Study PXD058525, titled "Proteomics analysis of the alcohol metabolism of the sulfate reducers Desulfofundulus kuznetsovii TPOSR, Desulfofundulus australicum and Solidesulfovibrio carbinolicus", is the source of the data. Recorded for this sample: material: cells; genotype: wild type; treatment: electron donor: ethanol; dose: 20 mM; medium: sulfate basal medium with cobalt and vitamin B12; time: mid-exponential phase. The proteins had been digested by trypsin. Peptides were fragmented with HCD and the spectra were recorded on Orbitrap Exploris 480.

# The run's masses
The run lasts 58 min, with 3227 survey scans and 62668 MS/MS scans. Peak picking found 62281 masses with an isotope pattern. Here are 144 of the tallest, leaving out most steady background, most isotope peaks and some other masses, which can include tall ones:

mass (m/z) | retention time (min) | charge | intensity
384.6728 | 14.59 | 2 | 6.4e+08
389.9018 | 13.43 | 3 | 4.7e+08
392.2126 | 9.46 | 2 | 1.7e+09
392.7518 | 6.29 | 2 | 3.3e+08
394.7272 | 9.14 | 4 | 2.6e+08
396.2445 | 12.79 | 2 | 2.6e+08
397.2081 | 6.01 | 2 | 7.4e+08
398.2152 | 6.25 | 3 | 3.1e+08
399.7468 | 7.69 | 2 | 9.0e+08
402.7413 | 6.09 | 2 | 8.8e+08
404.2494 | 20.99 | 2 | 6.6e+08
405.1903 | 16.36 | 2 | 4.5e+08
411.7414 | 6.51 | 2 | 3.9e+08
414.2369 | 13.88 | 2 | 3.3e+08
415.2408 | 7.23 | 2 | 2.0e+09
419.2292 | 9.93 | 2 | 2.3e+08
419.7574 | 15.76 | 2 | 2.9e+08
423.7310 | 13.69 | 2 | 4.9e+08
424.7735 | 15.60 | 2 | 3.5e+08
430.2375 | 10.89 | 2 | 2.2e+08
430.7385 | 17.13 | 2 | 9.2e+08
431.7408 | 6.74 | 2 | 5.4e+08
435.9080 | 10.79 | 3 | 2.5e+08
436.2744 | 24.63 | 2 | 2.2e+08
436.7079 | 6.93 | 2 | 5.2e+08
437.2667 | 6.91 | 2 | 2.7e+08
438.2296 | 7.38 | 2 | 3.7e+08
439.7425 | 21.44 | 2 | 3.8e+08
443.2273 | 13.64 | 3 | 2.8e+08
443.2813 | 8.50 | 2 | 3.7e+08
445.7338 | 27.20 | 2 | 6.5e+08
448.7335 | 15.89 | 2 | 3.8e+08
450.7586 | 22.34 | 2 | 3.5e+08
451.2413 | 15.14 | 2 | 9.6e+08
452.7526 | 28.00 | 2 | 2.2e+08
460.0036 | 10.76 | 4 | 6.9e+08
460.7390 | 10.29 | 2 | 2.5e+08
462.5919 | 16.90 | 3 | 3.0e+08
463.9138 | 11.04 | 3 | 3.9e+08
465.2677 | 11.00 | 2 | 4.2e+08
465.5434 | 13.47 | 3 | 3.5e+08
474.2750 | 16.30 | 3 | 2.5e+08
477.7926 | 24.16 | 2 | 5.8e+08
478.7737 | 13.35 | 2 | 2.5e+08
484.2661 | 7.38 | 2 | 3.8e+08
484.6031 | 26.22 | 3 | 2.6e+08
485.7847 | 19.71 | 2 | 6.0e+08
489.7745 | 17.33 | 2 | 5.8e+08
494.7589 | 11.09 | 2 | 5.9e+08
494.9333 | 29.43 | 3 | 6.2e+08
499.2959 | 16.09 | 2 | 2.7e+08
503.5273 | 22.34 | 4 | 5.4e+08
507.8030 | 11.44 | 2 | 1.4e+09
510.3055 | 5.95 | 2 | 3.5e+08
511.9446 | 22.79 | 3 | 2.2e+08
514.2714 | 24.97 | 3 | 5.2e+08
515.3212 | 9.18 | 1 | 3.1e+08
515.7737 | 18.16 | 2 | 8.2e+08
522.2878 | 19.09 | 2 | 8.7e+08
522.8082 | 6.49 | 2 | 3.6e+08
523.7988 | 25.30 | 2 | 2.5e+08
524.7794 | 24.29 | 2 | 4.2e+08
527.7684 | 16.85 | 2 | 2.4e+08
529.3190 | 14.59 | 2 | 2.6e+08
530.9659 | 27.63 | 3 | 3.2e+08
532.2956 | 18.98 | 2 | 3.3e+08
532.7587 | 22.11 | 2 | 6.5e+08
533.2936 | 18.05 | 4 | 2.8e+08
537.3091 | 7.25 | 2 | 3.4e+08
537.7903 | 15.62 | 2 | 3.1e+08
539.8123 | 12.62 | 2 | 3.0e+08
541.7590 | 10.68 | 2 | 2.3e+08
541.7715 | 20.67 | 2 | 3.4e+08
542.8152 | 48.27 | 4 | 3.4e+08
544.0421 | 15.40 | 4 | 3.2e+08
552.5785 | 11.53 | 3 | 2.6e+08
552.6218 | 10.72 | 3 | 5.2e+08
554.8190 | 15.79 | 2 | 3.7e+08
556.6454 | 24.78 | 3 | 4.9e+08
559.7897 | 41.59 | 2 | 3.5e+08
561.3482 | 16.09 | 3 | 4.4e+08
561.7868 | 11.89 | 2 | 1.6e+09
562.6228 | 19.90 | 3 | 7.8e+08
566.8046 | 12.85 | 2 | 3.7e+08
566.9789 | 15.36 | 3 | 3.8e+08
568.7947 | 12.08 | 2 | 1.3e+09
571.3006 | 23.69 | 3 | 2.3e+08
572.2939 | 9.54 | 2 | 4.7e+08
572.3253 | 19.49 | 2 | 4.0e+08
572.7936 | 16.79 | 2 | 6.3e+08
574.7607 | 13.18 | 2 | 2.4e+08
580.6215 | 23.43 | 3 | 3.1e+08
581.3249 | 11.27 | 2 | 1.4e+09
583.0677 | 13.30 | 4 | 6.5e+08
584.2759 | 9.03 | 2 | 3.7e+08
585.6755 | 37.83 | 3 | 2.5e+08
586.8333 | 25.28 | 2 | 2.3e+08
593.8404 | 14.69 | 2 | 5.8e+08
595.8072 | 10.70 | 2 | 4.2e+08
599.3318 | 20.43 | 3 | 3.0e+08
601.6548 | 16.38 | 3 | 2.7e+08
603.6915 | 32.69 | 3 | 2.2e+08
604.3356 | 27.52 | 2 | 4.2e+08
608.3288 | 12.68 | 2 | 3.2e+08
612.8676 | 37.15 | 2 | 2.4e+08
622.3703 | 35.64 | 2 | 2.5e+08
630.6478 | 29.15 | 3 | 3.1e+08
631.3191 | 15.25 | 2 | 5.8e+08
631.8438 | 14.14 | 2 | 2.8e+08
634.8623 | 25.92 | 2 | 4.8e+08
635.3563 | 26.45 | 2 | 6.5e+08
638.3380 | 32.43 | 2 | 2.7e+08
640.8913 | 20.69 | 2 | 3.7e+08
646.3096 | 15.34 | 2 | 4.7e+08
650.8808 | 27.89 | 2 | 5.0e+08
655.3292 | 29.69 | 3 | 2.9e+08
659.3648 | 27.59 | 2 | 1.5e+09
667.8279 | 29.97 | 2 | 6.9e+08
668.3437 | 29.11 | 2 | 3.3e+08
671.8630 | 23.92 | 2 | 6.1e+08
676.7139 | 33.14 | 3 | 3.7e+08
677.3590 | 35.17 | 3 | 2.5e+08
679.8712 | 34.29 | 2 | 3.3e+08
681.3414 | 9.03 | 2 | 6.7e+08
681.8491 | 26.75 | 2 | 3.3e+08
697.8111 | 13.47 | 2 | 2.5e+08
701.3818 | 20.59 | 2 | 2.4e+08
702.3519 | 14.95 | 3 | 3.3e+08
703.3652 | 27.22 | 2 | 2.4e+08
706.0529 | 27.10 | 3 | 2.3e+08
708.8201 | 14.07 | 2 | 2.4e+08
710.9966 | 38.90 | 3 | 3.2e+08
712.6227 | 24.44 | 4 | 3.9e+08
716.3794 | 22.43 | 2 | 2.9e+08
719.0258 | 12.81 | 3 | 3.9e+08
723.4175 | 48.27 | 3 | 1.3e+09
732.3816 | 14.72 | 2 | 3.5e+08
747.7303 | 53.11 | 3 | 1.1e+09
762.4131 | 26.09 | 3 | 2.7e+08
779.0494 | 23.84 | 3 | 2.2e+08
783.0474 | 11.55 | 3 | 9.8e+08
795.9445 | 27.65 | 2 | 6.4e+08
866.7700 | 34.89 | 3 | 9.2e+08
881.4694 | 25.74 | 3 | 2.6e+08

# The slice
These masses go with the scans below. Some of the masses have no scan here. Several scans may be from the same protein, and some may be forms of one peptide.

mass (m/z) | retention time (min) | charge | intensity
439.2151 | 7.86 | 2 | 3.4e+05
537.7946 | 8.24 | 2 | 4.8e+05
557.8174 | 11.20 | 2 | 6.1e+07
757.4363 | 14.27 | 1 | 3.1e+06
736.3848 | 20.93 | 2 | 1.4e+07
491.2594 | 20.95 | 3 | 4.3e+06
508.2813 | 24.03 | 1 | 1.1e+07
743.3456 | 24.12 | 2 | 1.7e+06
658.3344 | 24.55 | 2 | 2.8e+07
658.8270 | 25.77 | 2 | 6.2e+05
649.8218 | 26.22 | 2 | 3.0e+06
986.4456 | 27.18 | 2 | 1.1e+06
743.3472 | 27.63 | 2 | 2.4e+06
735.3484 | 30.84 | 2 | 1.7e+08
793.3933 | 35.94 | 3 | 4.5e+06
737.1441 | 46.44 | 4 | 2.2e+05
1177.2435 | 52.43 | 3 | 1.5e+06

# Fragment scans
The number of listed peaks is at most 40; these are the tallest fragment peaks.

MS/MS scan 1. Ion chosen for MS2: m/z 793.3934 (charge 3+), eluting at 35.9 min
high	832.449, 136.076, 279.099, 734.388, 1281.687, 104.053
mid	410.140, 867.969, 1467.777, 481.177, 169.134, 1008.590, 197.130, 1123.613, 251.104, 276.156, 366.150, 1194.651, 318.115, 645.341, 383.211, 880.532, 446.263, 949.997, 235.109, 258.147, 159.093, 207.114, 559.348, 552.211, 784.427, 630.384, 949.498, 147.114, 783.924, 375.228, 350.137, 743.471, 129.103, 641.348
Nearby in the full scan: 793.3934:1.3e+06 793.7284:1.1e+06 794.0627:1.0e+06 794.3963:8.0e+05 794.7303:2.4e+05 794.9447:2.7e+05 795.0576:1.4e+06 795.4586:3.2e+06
Matched peaks: 104.053 = Imm-M, 129.103 = y1-H2O, 136.076 = Imm-Y, 147.114 = y1, 159.093 = Imm-W, 169.134 = PV-CO internal, 197.130 = PV internal, 207.114 = AY-CO internal, 235.109 = AY internal, 251.104 = a2, 258.147 = y2-H2O, 276.156 = y2, 279.099 = b2, 318.115 = DMA internal, 366.150 = MAY internal, 375.228 = y3, 383.211 = PVW internal, 410.140 = b3, 446.263 = y4, 481.177 = b4, 559.348 = y5, 630.384 = y6, 641.348 = y13++, 734.388 = y14++, 743.471 = y7, 783.924 = y15++, 784.427 = y15++ M+1, 832.449 = y16++, 867.969 = y17++, 880.532 = y8, 949.498 = y18++, 949.997 = y18++ M+1, 1008.590 = y10, 1123.613 = y11, 1194.651 = y12, 1281.687 = y13, 1467.777 = y14
What it could be:
- YDMAYAPVWSADGAHLALAVEK, almost certain

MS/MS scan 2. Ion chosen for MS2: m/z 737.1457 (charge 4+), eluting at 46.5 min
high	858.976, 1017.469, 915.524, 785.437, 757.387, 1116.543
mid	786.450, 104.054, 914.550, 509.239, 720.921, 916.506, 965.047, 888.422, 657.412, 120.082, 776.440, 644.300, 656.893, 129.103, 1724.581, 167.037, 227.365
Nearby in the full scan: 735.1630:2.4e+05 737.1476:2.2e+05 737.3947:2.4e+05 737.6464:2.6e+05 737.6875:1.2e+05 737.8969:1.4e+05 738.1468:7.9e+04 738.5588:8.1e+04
Matched peaks: 104.054 = Imm-M, 120.082 = Imm-F, 509.239 = b9++, 644.300 = b6, 657.412 = y6, 720.921 = y13++, 757.387 = b7, 776.440 = y14-H2O++, 785.437 = y14++, 786.450 = y7, 858.976 = y15++, 888.422 = b8, 914.550 = y8, 915.524 = y16++, 965.047 = y17++, 1017.469 = b9, 1116.543 = b10
What it could be:
- SRVDGELMEVLFEEGQLVKEGQLLAR, highly likely

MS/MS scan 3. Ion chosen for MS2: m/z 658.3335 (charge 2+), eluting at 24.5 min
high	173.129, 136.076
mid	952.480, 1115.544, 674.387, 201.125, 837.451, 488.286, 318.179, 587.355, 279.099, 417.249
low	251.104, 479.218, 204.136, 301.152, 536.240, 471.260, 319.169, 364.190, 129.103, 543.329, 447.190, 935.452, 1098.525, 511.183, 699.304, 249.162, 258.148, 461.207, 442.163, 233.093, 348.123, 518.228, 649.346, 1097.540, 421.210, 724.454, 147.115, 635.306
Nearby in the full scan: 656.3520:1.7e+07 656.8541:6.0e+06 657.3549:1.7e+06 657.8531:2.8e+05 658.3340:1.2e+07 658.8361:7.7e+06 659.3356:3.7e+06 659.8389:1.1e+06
Matched peaks: 129.103 = y1-H2O, 136.076 = Imm-Y, 147.115 = y1, 173.129 = a2, 201.125 = b2, 204.136 = y2, 233.093 = YS-H2O internal, 251.104 = YS internal, 258.148 = SVA internal, 279.099 = YD internal, 301.152 = y3-NH3, 318.179 = y3, 364.190 = b3, 417.249 = y4, 421.210 = YSVA internal, 442.163 = YDY internal, 461.207 = b4-H2O, 471.260 = y5-NH3, 479.218 = b4, 488.286 = y5, 587.355 = y6, 674.387 = y7, 837.451 = y8, 935.452 = y9-NH3, 952.480 = y9, 1097.540 = y10-H2O, 1098.525 = y10-NH3, 1115.544 = y10
What it could be:
- SLYDYSVAVNGK, almost certain

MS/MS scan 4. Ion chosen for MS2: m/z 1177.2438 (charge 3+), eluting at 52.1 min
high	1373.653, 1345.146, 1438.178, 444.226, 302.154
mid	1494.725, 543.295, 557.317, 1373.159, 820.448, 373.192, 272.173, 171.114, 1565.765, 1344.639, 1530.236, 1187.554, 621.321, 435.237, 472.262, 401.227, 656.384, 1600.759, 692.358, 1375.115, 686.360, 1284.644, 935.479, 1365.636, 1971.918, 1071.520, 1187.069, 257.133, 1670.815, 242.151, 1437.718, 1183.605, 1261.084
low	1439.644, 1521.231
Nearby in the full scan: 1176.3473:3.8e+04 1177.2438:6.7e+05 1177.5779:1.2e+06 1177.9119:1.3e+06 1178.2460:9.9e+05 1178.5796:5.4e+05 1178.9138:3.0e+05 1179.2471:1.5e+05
Matched peaks: 171.114 = b2, 242.151 = VAA internal, 272.173 = y2, 302.154 = b3, 373.192 = AMVA internal, 401.227 = b4, 435.237 = y3, 472.262 = b5, 543.295 = b6, 621.321 = y4, 656.384 = b7, 692.358 = y5, 820.448 = y6, 935.479 = y7, 1183.605 = y9, 1187.069 = y20++, 1284.644 = y10, 1344.639 = y23++, 1373.159 = y24++, 1521.231 = y27-NH3++, 1670.815 = y13
What it could be:
- VAMVAALEGPAFTMAVNGEAWETTFDKAWYPR, almost certain

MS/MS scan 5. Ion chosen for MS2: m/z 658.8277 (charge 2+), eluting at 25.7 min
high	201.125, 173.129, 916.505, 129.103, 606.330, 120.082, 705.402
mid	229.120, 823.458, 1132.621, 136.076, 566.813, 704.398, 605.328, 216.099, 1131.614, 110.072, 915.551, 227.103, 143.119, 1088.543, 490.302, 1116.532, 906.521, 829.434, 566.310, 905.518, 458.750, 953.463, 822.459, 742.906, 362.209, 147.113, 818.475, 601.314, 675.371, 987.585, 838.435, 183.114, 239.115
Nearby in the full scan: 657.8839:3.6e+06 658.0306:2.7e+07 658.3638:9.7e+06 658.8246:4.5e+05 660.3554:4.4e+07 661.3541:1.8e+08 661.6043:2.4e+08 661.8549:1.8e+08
Relative to scan 3, this peptide measures about 0.99 Da heavier. The peaks in common include scan 3's b2 and y1. Shifted by that mass: that scan's y7 to 675.371, y8 to 838.435, y9 to 953.463, y10 to 1116.532.
Matched peaks: 129.103 = y1-H2O, 136.076 = Imm-Y, 147.113 = y1, 173.129 = a2, 183.114 = b2-H2O, 201.125 = b2, 675.371 = y7, 838.435 = y8, 953.463 = y9, 1116.532 = y10
What it could be:
- SLYDYSVAVN(deam)GK, more likely than not

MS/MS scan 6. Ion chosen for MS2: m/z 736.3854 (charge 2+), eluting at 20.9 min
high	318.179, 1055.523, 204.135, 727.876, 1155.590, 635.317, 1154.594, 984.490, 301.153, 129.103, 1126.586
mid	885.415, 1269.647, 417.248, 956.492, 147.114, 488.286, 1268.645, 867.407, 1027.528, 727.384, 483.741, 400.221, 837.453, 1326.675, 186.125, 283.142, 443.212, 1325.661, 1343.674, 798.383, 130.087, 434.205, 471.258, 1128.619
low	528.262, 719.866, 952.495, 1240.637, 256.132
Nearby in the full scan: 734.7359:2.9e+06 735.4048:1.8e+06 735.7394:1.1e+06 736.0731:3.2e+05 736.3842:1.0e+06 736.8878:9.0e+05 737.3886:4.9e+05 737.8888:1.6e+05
Compared with scan 3, this peptide measures about 156.10 Da heavier. The peaks in common include scan 3's y1, y2, y3, y4, y5 and y8. Moved by the same mass: that scan's b4 to 635.317 (b5 here).
Matched peaks: 129.103 = y1-H2O, 130.087 = y1-NH3, 147.114 = y1, 186.125 = y2-H2O, 204.135 = y2, 301.153 = y3-NH3, 318.179 = y3, 400.221 = y4-NH3, 417.248 = y4, 434.205 = b7-H2O++, 443.212 = b7++, 471.258 = y5-NH3, 483.741 = b8-H2O++, 488.286 = y5, 528.262 = b9++, 635.317 = b5, 727.384 = precursor-H2O++, 727.876 = precursor-NH3++, 798.383 = b6, 837.453 = y8, 867.407 = b7-H2O, 885.415 = b7, 956.492 = a8, 984.490 = b8, 1027.528 = a9, 1055.523 = b9, 1154.594 = b10, 1155.590 = b10 M+1, 1240.637 = a11, 1268.645 = b11, 1269.647 = b11 M+1, 1325.661 = b12, 1326.675 = b12 M+1
What it could be:
- RSLYDYSVAVNGK, almost certain

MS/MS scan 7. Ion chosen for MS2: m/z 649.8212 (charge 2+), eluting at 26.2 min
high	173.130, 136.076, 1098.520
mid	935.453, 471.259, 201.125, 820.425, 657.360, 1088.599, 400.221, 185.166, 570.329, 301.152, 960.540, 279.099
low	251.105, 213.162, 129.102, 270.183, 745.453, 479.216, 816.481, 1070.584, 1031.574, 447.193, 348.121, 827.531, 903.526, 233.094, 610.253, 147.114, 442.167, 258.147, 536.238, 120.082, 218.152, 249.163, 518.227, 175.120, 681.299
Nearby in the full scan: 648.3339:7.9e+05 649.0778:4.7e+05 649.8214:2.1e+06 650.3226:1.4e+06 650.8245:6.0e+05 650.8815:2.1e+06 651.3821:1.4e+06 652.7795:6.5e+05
Against scan 3, this peptide measures about 17.02 Da lighter. Shared peaks include that scan's b2, b4 and y1. Moved by the same mass: that scan's y3 to 301.152, y4 to 400.221, y5 to 471.259, y6 to 570.329, y7 to 657.360.
Matched peaks: 129.102 = y1-H2O, 136.076 = Imm-Y, 147.114 = y1, 173.130 = a2, 201.125 = b2, 233.094 = YS-H2O internal, 251.105 = YS internal, 258.147 = SVA internal, 270.183 = VAV internal, 279.099 = YD internal, 301.152 = y3, 400.221 = y4, 442.167 = YDY internal, 471.259 = y5, 479.216 = b4, 570.329 = y6, 657.360 = y7, 820.425 = y8, 935.453 = y9, 1098.520 = y10
What it could be:
- SLYDYSVAVN(-nh3)GK, more likely than not

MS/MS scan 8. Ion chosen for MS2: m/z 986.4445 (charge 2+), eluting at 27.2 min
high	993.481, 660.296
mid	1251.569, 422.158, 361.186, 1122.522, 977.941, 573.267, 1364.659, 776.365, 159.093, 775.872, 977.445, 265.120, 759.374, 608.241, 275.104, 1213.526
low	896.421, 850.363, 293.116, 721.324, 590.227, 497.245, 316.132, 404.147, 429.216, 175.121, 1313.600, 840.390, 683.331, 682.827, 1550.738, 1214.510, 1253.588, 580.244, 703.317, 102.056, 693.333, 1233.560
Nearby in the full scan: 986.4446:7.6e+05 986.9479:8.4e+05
Matched peaks: 102.056 = a1, 159.093 = Imm-W, 175.121 = y1, 265.120 = a2, 275.104 = b2-H2O, 293.116 = b2, 316.132 = EW internal, 361.186 = y3, 404.147 = b3-H2O, 422.158 = b3, 429.216 = EWL internal, 497.245 = y9++, 573.267 = y5, 580.244 = a4, 590.227 = b4-H2O, 608.241 = b4, 660.296 = y6, 682.827 = y12++, 683.331 = y12++ M+1, 693.333 = a5, 703.317 = b5-H2O, 721.324 = b5, 759.374 = y7, 775.872 = y13++, 840.390 = y14++, 850.363 = b6, 896.421 = y8, 977.445 = precursor-H2O++, 977.941 = precursor-NH3++, 993.481 = y9, 1122.522 = y10, 1213.526 = b9, 1233.560 = y11-H2O, 1251.569 = y11, 1364.659 = y12, 1550.738 = y13
What it could be:
- EYEWLEEPHVSPDGER, almost certain

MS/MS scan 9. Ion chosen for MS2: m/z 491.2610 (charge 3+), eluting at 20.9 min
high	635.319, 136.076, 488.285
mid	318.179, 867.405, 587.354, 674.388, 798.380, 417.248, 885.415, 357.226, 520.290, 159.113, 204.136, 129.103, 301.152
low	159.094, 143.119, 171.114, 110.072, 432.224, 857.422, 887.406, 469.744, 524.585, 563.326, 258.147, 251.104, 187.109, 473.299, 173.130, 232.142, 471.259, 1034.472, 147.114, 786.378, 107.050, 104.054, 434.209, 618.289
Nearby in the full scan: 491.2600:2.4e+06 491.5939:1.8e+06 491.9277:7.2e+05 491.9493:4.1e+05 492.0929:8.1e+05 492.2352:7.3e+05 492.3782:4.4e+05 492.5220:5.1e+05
Same neutral mass as scan 6, in a different charge state and at about the same time. Shared peaks include scan 6's b5, b6, b7, y1, y2, y3, y4 and y5.
Matched peaks: 129.103 = y1-H2O, 136.076 = Imm-Y, 143.119 = VA-CO internal, 147.114 = y1, 171.114 = VA internal, 187.109 = y2-NH3, 204.136 = y2, 251.104 = YS internal, 258.147 = SVA internal, 301.152 = y3-NH3, 318.179 = y3, 357.226 = b3, 417.248 = y4, 434.209 = b7-H2O++, 471.259 = y5-NH3, 488.285 = y5, 520.290 = b4, 587.354 = y6, 618.289 = b5-NH3, 635.319 = b5, 674.388 = y7, 798.380 = b6, 857.422 = a7, 867.405 = b7-H2O, 885.415 = b7
What it could be:
- RSLYDYSVAVNGK, almost certain

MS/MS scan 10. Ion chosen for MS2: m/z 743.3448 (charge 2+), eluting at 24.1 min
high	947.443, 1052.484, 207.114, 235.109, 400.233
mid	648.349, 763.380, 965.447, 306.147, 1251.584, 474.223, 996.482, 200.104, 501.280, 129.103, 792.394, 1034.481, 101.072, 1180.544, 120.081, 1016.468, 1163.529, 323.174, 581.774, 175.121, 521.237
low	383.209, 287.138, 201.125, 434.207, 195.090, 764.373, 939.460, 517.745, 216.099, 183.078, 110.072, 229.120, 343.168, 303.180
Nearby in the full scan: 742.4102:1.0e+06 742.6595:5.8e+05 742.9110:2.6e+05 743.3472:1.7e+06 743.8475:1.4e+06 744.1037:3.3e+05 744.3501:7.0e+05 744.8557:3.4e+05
Matched peaks: 101.072 = Imm-Q, 120.081 = Imm-F, 175.121 = y1, 200.104 = AQ internal, 207.114 = a2, 216.099 = QS internal, 235.109 = b2, 287.138 = AQS internal, 303.180 = y3, 306.147 = b3, 383.209 = y4-NH3, 400.233 = y4, 434.207 = b4, 474.223 = y8-H2O++, 501.280 = y5, 517.745 = y9-H2O++, 521.237 = b5, 581.774 = y10-H2O++, 648.349 = y6, 763.380 = y7, 947.443 = y8-H2O, 965.447 = y8, 1034.481 = y9-H2O, 1052.484 = y9, 1163.529 = y10-NH3, 1180.544 = y10, 1251.584 = y11
What it could be:
- SFAQSW(ox)DFTPGAR, highly likely

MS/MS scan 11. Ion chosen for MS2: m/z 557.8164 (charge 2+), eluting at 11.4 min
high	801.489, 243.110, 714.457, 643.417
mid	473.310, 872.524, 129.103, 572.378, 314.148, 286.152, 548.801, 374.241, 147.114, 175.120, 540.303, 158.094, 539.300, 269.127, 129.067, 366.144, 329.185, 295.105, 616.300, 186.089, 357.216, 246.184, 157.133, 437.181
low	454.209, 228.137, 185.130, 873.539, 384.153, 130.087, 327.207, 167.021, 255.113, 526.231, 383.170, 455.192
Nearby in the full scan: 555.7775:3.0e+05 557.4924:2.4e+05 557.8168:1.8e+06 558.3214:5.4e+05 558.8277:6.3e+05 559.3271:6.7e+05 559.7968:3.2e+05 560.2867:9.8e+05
Matched peaks: 129.067 = b2, 129.103 = y1-H2O, 130.087 = y1-NH3, 147.114 = y1, 158.094 = NA-CO internal, 186.089 = NA internal, 228.137 = VQ internal, 243.110 = b3, 246.184 = y2, 286.152 = a4, 314.148 = b4, 327.207 = VVQ internal, 329.185 = SAAV internal, 357.216 = y3-NH3, 374.241 = y3, 383.170 = b5-H2O, 384.153 = b5-NH3, 454.209 = b6-H2O, 455.192 = b6-NH3, 473.310 = y4, 526.231 = b7-NH3, 572.378 = y5, 643.417 = y6, 714.457 = y7, 801.489 = y8, 872.524 = y9
What it could be:
- AGNASAAVVQVK, almost certain

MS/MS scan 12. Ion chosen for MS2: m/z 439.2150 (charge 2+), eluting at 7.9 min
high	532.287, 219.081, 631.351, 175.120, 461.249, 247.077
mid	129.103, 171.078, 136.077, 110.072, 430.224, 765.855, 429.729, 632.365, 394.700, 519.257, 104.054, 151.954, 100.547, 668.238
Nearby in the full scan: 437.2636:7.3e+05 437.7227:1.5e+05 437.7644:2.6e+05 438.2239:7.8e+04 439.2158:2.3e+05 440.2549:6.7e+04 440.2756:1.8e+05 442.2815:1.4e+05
Matched peaks: 104.054 = Imm-M, 175.120 = y1, 219.081 = a2, 247.077 = b2, 461.249 = y4, 532.287 = y5, 631.351 = y6
What it could be:
- DMVAGQTR, highly likely

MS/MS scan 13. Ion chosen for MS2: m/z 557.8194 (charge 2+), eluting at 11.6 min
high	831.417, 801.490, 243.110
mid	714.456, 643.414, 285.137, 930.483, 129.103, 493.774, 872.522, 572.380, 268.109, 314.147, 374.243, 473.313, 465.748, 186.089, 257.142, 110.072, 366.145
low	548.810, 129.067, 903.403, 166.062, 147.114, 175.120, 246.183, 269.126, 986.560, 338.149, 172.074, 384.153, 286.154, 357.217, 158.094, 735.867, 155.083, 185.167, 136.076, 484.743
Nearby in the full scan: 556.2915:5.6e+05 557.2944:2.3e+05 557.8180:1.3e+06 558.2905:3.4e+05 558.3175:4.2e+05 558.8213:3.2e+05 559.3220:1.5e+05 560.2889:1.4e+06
Same precursor as scan 11 and at about the same time. Shared peaks include scan 11's y2, y3, y4, y5, y6, y7, y8 and y9.
Matched peaks: 129.067 = b2, 129.103 = y1-H2O, 147.114 = y1, 158.094 = NA-CO internal, 172.074 = GN internal, 186.089 = NA internal, 243.110 = b3, 246.183 = y2, 286.154 = a4, 314.147 = b4, 357.217 = y3-NH3, 374.243 = y3, 384.153 = b5-NH3, 473.313 = y4, 548.810 = precursor-H2O++, 572.380 = y5, 643.414 = y6, 714.456 = y7, 801.490 = y8, 872.522 = y9, 986.560 = y10
What it could be:
- AGNASAAVVQVK, almost certain

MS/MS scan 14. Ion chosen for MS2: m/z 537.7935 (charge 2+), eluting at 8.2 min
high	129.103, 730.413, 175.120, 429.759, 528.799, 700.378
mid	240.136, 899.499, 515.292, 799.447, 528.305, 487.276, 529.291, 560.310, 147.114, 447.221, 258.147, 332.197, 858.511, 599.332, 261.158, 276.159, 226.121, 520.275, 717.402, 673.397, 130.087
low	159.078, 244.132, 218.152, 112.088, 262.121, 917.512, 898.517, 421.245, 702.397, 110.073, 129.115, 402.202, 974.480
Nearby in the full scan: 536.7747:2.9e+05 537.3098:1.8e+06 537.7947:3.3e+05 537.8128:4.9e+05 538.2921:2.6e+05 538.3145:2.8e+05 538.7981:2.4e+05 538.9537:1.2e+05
Matched peaks: 129.103 = y1-H2O, 130.087 = y1-NH3, 147.114 = y1, 218.152 = y2, 258.147 = b5++, 332.197 = y3, 402.202 = b4, 421.245 = y8-NH3++, 429.759 = y8++, 447.221 = y4, 487.276 = y9++, 515.292 = b5, 528.799 = precursor-H2O++, 529.291 = precursor-NH3++, 560.310 = y5, 673.397 = y6, 730.413 = y7, 858.511 = y8
What it could be:
- TDKGLIDNAK, highly likely

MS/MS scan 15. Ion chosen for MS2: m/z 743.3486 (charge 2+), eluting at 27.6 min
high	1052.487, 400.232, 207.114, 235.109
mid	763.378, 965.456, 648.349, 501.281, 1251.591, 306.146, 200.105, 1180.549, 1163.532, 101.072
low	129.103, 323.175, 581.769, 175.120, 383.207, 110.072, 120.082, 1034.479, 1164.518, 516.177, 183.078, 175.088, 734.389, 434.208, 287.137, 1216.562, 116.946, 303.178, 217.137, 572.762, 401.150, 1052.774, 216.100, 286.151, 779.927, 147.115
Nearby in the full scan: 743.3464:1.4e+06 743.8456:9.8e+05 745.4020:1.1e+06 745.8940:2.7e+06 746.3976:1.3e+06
The same precursor as scan 10, but 3 min later. Recurring here: scan 10's y4, y5, y6, y7, y8, y9, y10 and y11.
Matched peaks: 101.072 = Imm-Q, 120.082 = Imm-F, 175.120 = y1, 200.105 = AQ internal, 207.114 = a2, 216.100 = QS internal, 235.109 = b2, 286.151 = y3-NH3, 287.137 = AQS internal, 303.178 = y3, 306.146 = b3, 383.207 = y4-NH3, 400.232 = y4, 434.208 = b4, 501.281 = y5, 581.769 = y10-H2O++, 648.349 = y6, 763.378 = y7, 965.456 = y8, 1034.479 = y9-H2O, 1052.487 = y9, 1163.532 = y10-NH3, 1180.549 = y10, 1251.591 = y11
What it could be:
- SFAQSW(ox)DFTPGAR, highly likely

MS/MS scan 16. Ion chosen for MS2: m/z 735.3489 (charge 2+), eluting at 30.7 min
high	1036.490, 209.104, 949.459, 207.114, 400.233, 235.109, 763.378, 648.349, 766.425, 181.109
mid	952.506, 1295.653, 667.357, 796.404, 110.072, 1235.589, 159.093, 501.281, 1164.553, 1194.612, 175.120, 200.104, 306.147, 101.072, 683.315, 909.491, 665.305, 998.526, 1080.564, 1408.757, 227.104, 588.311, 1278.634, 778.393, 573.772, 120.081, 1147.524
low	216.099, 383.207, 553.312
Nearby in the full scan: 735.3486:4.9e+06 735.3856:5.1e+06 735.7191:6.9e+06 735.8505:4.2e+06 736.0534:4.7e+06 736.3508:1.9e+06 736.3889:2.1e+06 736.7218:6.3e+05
Compared with scan 10, this peptide measures about 15.99 Da lighter. Recurring here: that scan's b2, b3, y1, y4, y5, y6 and y7. Moved by the same mass: scan 10's y8 to 949.459, y9 to 1036.490, y10 to 1164.553, y11 to 1235.589.
Matched peaks: 101.072 = Imm-Q, 120.081 = Imm-F, 159.093 = Imm-W, 175.120 = y1, 200.104 = AQ internal, 207.114 = a2, 216.099 = QS internal, 235.109 = b2, 306.147 = b3, 383.207 = y4-NH3, 400.233 = y4, 501.281 = y5, 573.772 = y10-H2O++, 648.349 = y6, 683.315 = y12-NH3++, 763.378 = y7, 949.459 = y8, 1036.490 = y9, 1147.524 = y10-NH3, 1164.553 = y10, 1235.589 = y11
What it could be:
- SFAQSWDFTPGAR, almost certain
Likely co-fragmented peptide: HAPEFTLITNQWVNSYKR/3 at m/z 735.39, with 209.104 = b2, 553.312 = y4, 667.357 = y5, 766.425 = y6, 796.404 = b7, 909.491 = b8, 952.506 = y7, 1080.564 = y8, 1194.612 = y9, 1295.653 = y10

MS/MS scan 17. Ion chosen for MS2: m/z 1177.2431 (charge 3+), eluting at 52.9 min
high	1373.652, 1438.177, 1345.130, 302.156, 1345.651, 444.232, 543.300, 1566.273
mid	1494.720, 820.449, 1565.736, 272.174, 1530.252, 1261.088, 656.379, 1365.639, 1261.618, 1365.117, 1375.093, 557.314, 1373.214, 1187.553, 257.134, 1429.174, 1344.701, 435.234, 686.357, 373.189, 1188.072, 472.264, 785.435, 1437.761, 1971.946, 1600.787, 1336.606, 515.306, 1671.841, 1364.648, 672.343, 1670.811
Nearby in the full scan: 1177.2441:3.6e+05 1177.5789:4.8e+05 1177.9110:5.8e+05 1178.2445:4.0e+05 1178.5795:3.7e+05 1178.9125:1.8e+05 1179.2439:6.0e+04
The same precursor as scan 4. Recurring here: scan 4's b3, b5, b6, y2, y3, y6 and y13.
Matched peaks: 272.174 = y2, 302.156 = b3, 373.189 = GPAF internal, 435.234 = y3, 472.264 = b5, 515.306 = a6, 543.300 = b6, 785.435 = b8, 820.449 = y6, 1364.648 = y24-NH3++, 1429.174 = y25-NH3++, 1670.811 = y13
What it could be:
- VAMVAALEGPAFTMAVNGEAWETTFDKAWYPR, highly likely

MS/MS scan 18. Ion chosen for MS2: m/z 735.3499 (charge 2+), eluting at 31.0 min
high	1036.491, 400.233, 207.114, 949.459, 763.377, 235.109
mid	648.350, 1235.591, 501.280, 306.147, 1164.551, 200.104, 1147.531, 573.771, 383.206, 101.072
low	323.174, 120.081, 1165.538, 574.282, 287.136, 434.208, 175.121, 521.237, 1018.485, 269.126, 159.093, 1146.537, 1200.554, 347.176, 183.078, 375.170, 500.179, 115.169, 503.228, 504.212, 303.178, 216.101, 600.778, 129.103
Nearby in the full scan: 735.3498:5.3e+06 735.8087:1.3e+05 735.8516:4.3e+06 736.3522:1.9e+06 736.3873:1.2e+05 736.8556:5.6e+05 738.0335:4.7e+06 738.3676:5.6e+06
Same precursor as scan 16 and at about the same time. The peaks in common include scan 16's y4, y5, y6, y7, y8, y9, y10 and y11.
Matched peaks: 101.072 = Imm-Q, 120.081 = Imm-F, 159.093 = Imm-W, 175.121 = y1, 200.104 = AQ internal, 207.114 = a2, 216.101 = QS internal, 235.109 = b2, 269.126 = AQS-H2O internal, 287.136 = AQS internal, 303.178 = y3, 306.147 = b3, 347.176 = FAQ internal, 383.206 = y4-NH3, 400.233 = y4, 434.208 = b4, 501.280 = y5, 503.228 = b5-H2O, 504.212 = b5-NH3, 521.237 = b5, 573.771 = y10-H2O++, 648.350 = y6, 763.377 = y7, 949.459 = y8, 1018.485 = y9-H2O, 1036.491 = y9, 1146.537 = y10-H2O, 1147.531 = y10-NH3, 1164.551 = y10, 1235.591 = y11
What it could be:
- SFAQSWDFTPGAR, almost certain

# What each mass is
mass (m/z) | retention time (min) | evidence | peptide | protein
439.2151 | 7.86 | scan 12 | DMVAGQTR | Multidrug transporter subunit MdtA (A0A4P6HP78)
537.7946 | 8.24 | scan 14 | TDKGLIDNAK | Multidrug transporter subunit MdtA (A0A4P6HP78)
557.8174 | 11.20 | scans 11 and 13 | AGNASAAVVQVK | WD40 repeat domain-containing protein (A0A4P6HH29)
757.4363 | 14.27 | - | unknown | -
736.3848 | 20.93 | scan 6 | RSLYDYSVAVNGK | WD40 repeat domain-containing protein (A0A4P6HH29)
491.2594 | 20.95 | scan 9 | RSLYDYSVAVNGK | WD40 repeat domain-containing protein (A0A4P6HH29)
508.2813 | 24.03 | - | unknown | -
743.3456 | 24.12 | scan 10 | SFAQSW(ox)DFTPGAR | WD40 repeat domain-containing protein (A0A4P6HH29)
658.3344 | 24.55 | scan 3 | SLYDYSVAVNGK | WD40 repeat domain-containing protein (A0A4P6HH29)
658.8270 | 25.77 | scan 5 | SLYDYSVAVN(deam)GK (uncertain) | WD40 repeat domain-containing protein (A0A4P6HH29), if the peptide is right
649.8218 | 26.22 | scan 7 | SLYDYSVAVN(-nh3)GK (uncertain) | WD40 repeat domain-containing protein (A0A4P6HH29), if the peptide is right
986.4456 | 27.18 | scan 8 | EYEWLEEPHVSPDGER | WD40 repeat domain-containing protein (A0A4P6HH29)
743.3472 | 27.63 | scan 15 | SFAQSW(ox)DFTPGAR | WD40 repeat domain-containing protein (A0A4P6HH29)
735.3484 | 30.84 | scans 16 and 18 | SFAQSWDFTPGAR | WD40 repeat domain-containing protein (A0A4P6HH29)
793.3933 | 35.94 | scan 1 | YDMAYAPVWSADGAHLALAVEK | WD40 repeat domain-containing protein (A0A4P6HH29)
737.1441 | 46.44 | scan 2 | SRVDGELMEVLFEEGQLVKEGQLLAR | Multidrug transporter subunit MdtA (A0A4P6HP78)
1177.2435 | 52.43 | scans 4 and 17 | VAMVAALEGPAFTMAVNGEAWETTFDKAWYPR | WD40 repeat domain-containing protein (A0A4P6HH29)

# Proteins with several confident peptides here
- Scans 1, 3, 4, 6, 8, 9, 10, 11, 13, 15, 16, 17 and 18: 7 peptides of WD40 repeat domain-containing protein (C3Y92_01870, A0A4P6HH29, Solidesulfovibrio carbinolicus). These scans cover residues 2-14, 26-73, 152-163, 212-224 and 347-368 of its 422 residues. Scans 5 and 7 may belong here too.
- Scans 2, 12 and 14: 3 peptides of Multidrug transporter subunit MdtA (C3Y92_15490, A0A4P6HP78, Solidesulfovibrio carbinolicus). These scans cover residues 90-115, 156-163 and 179-188 of its 399 residues.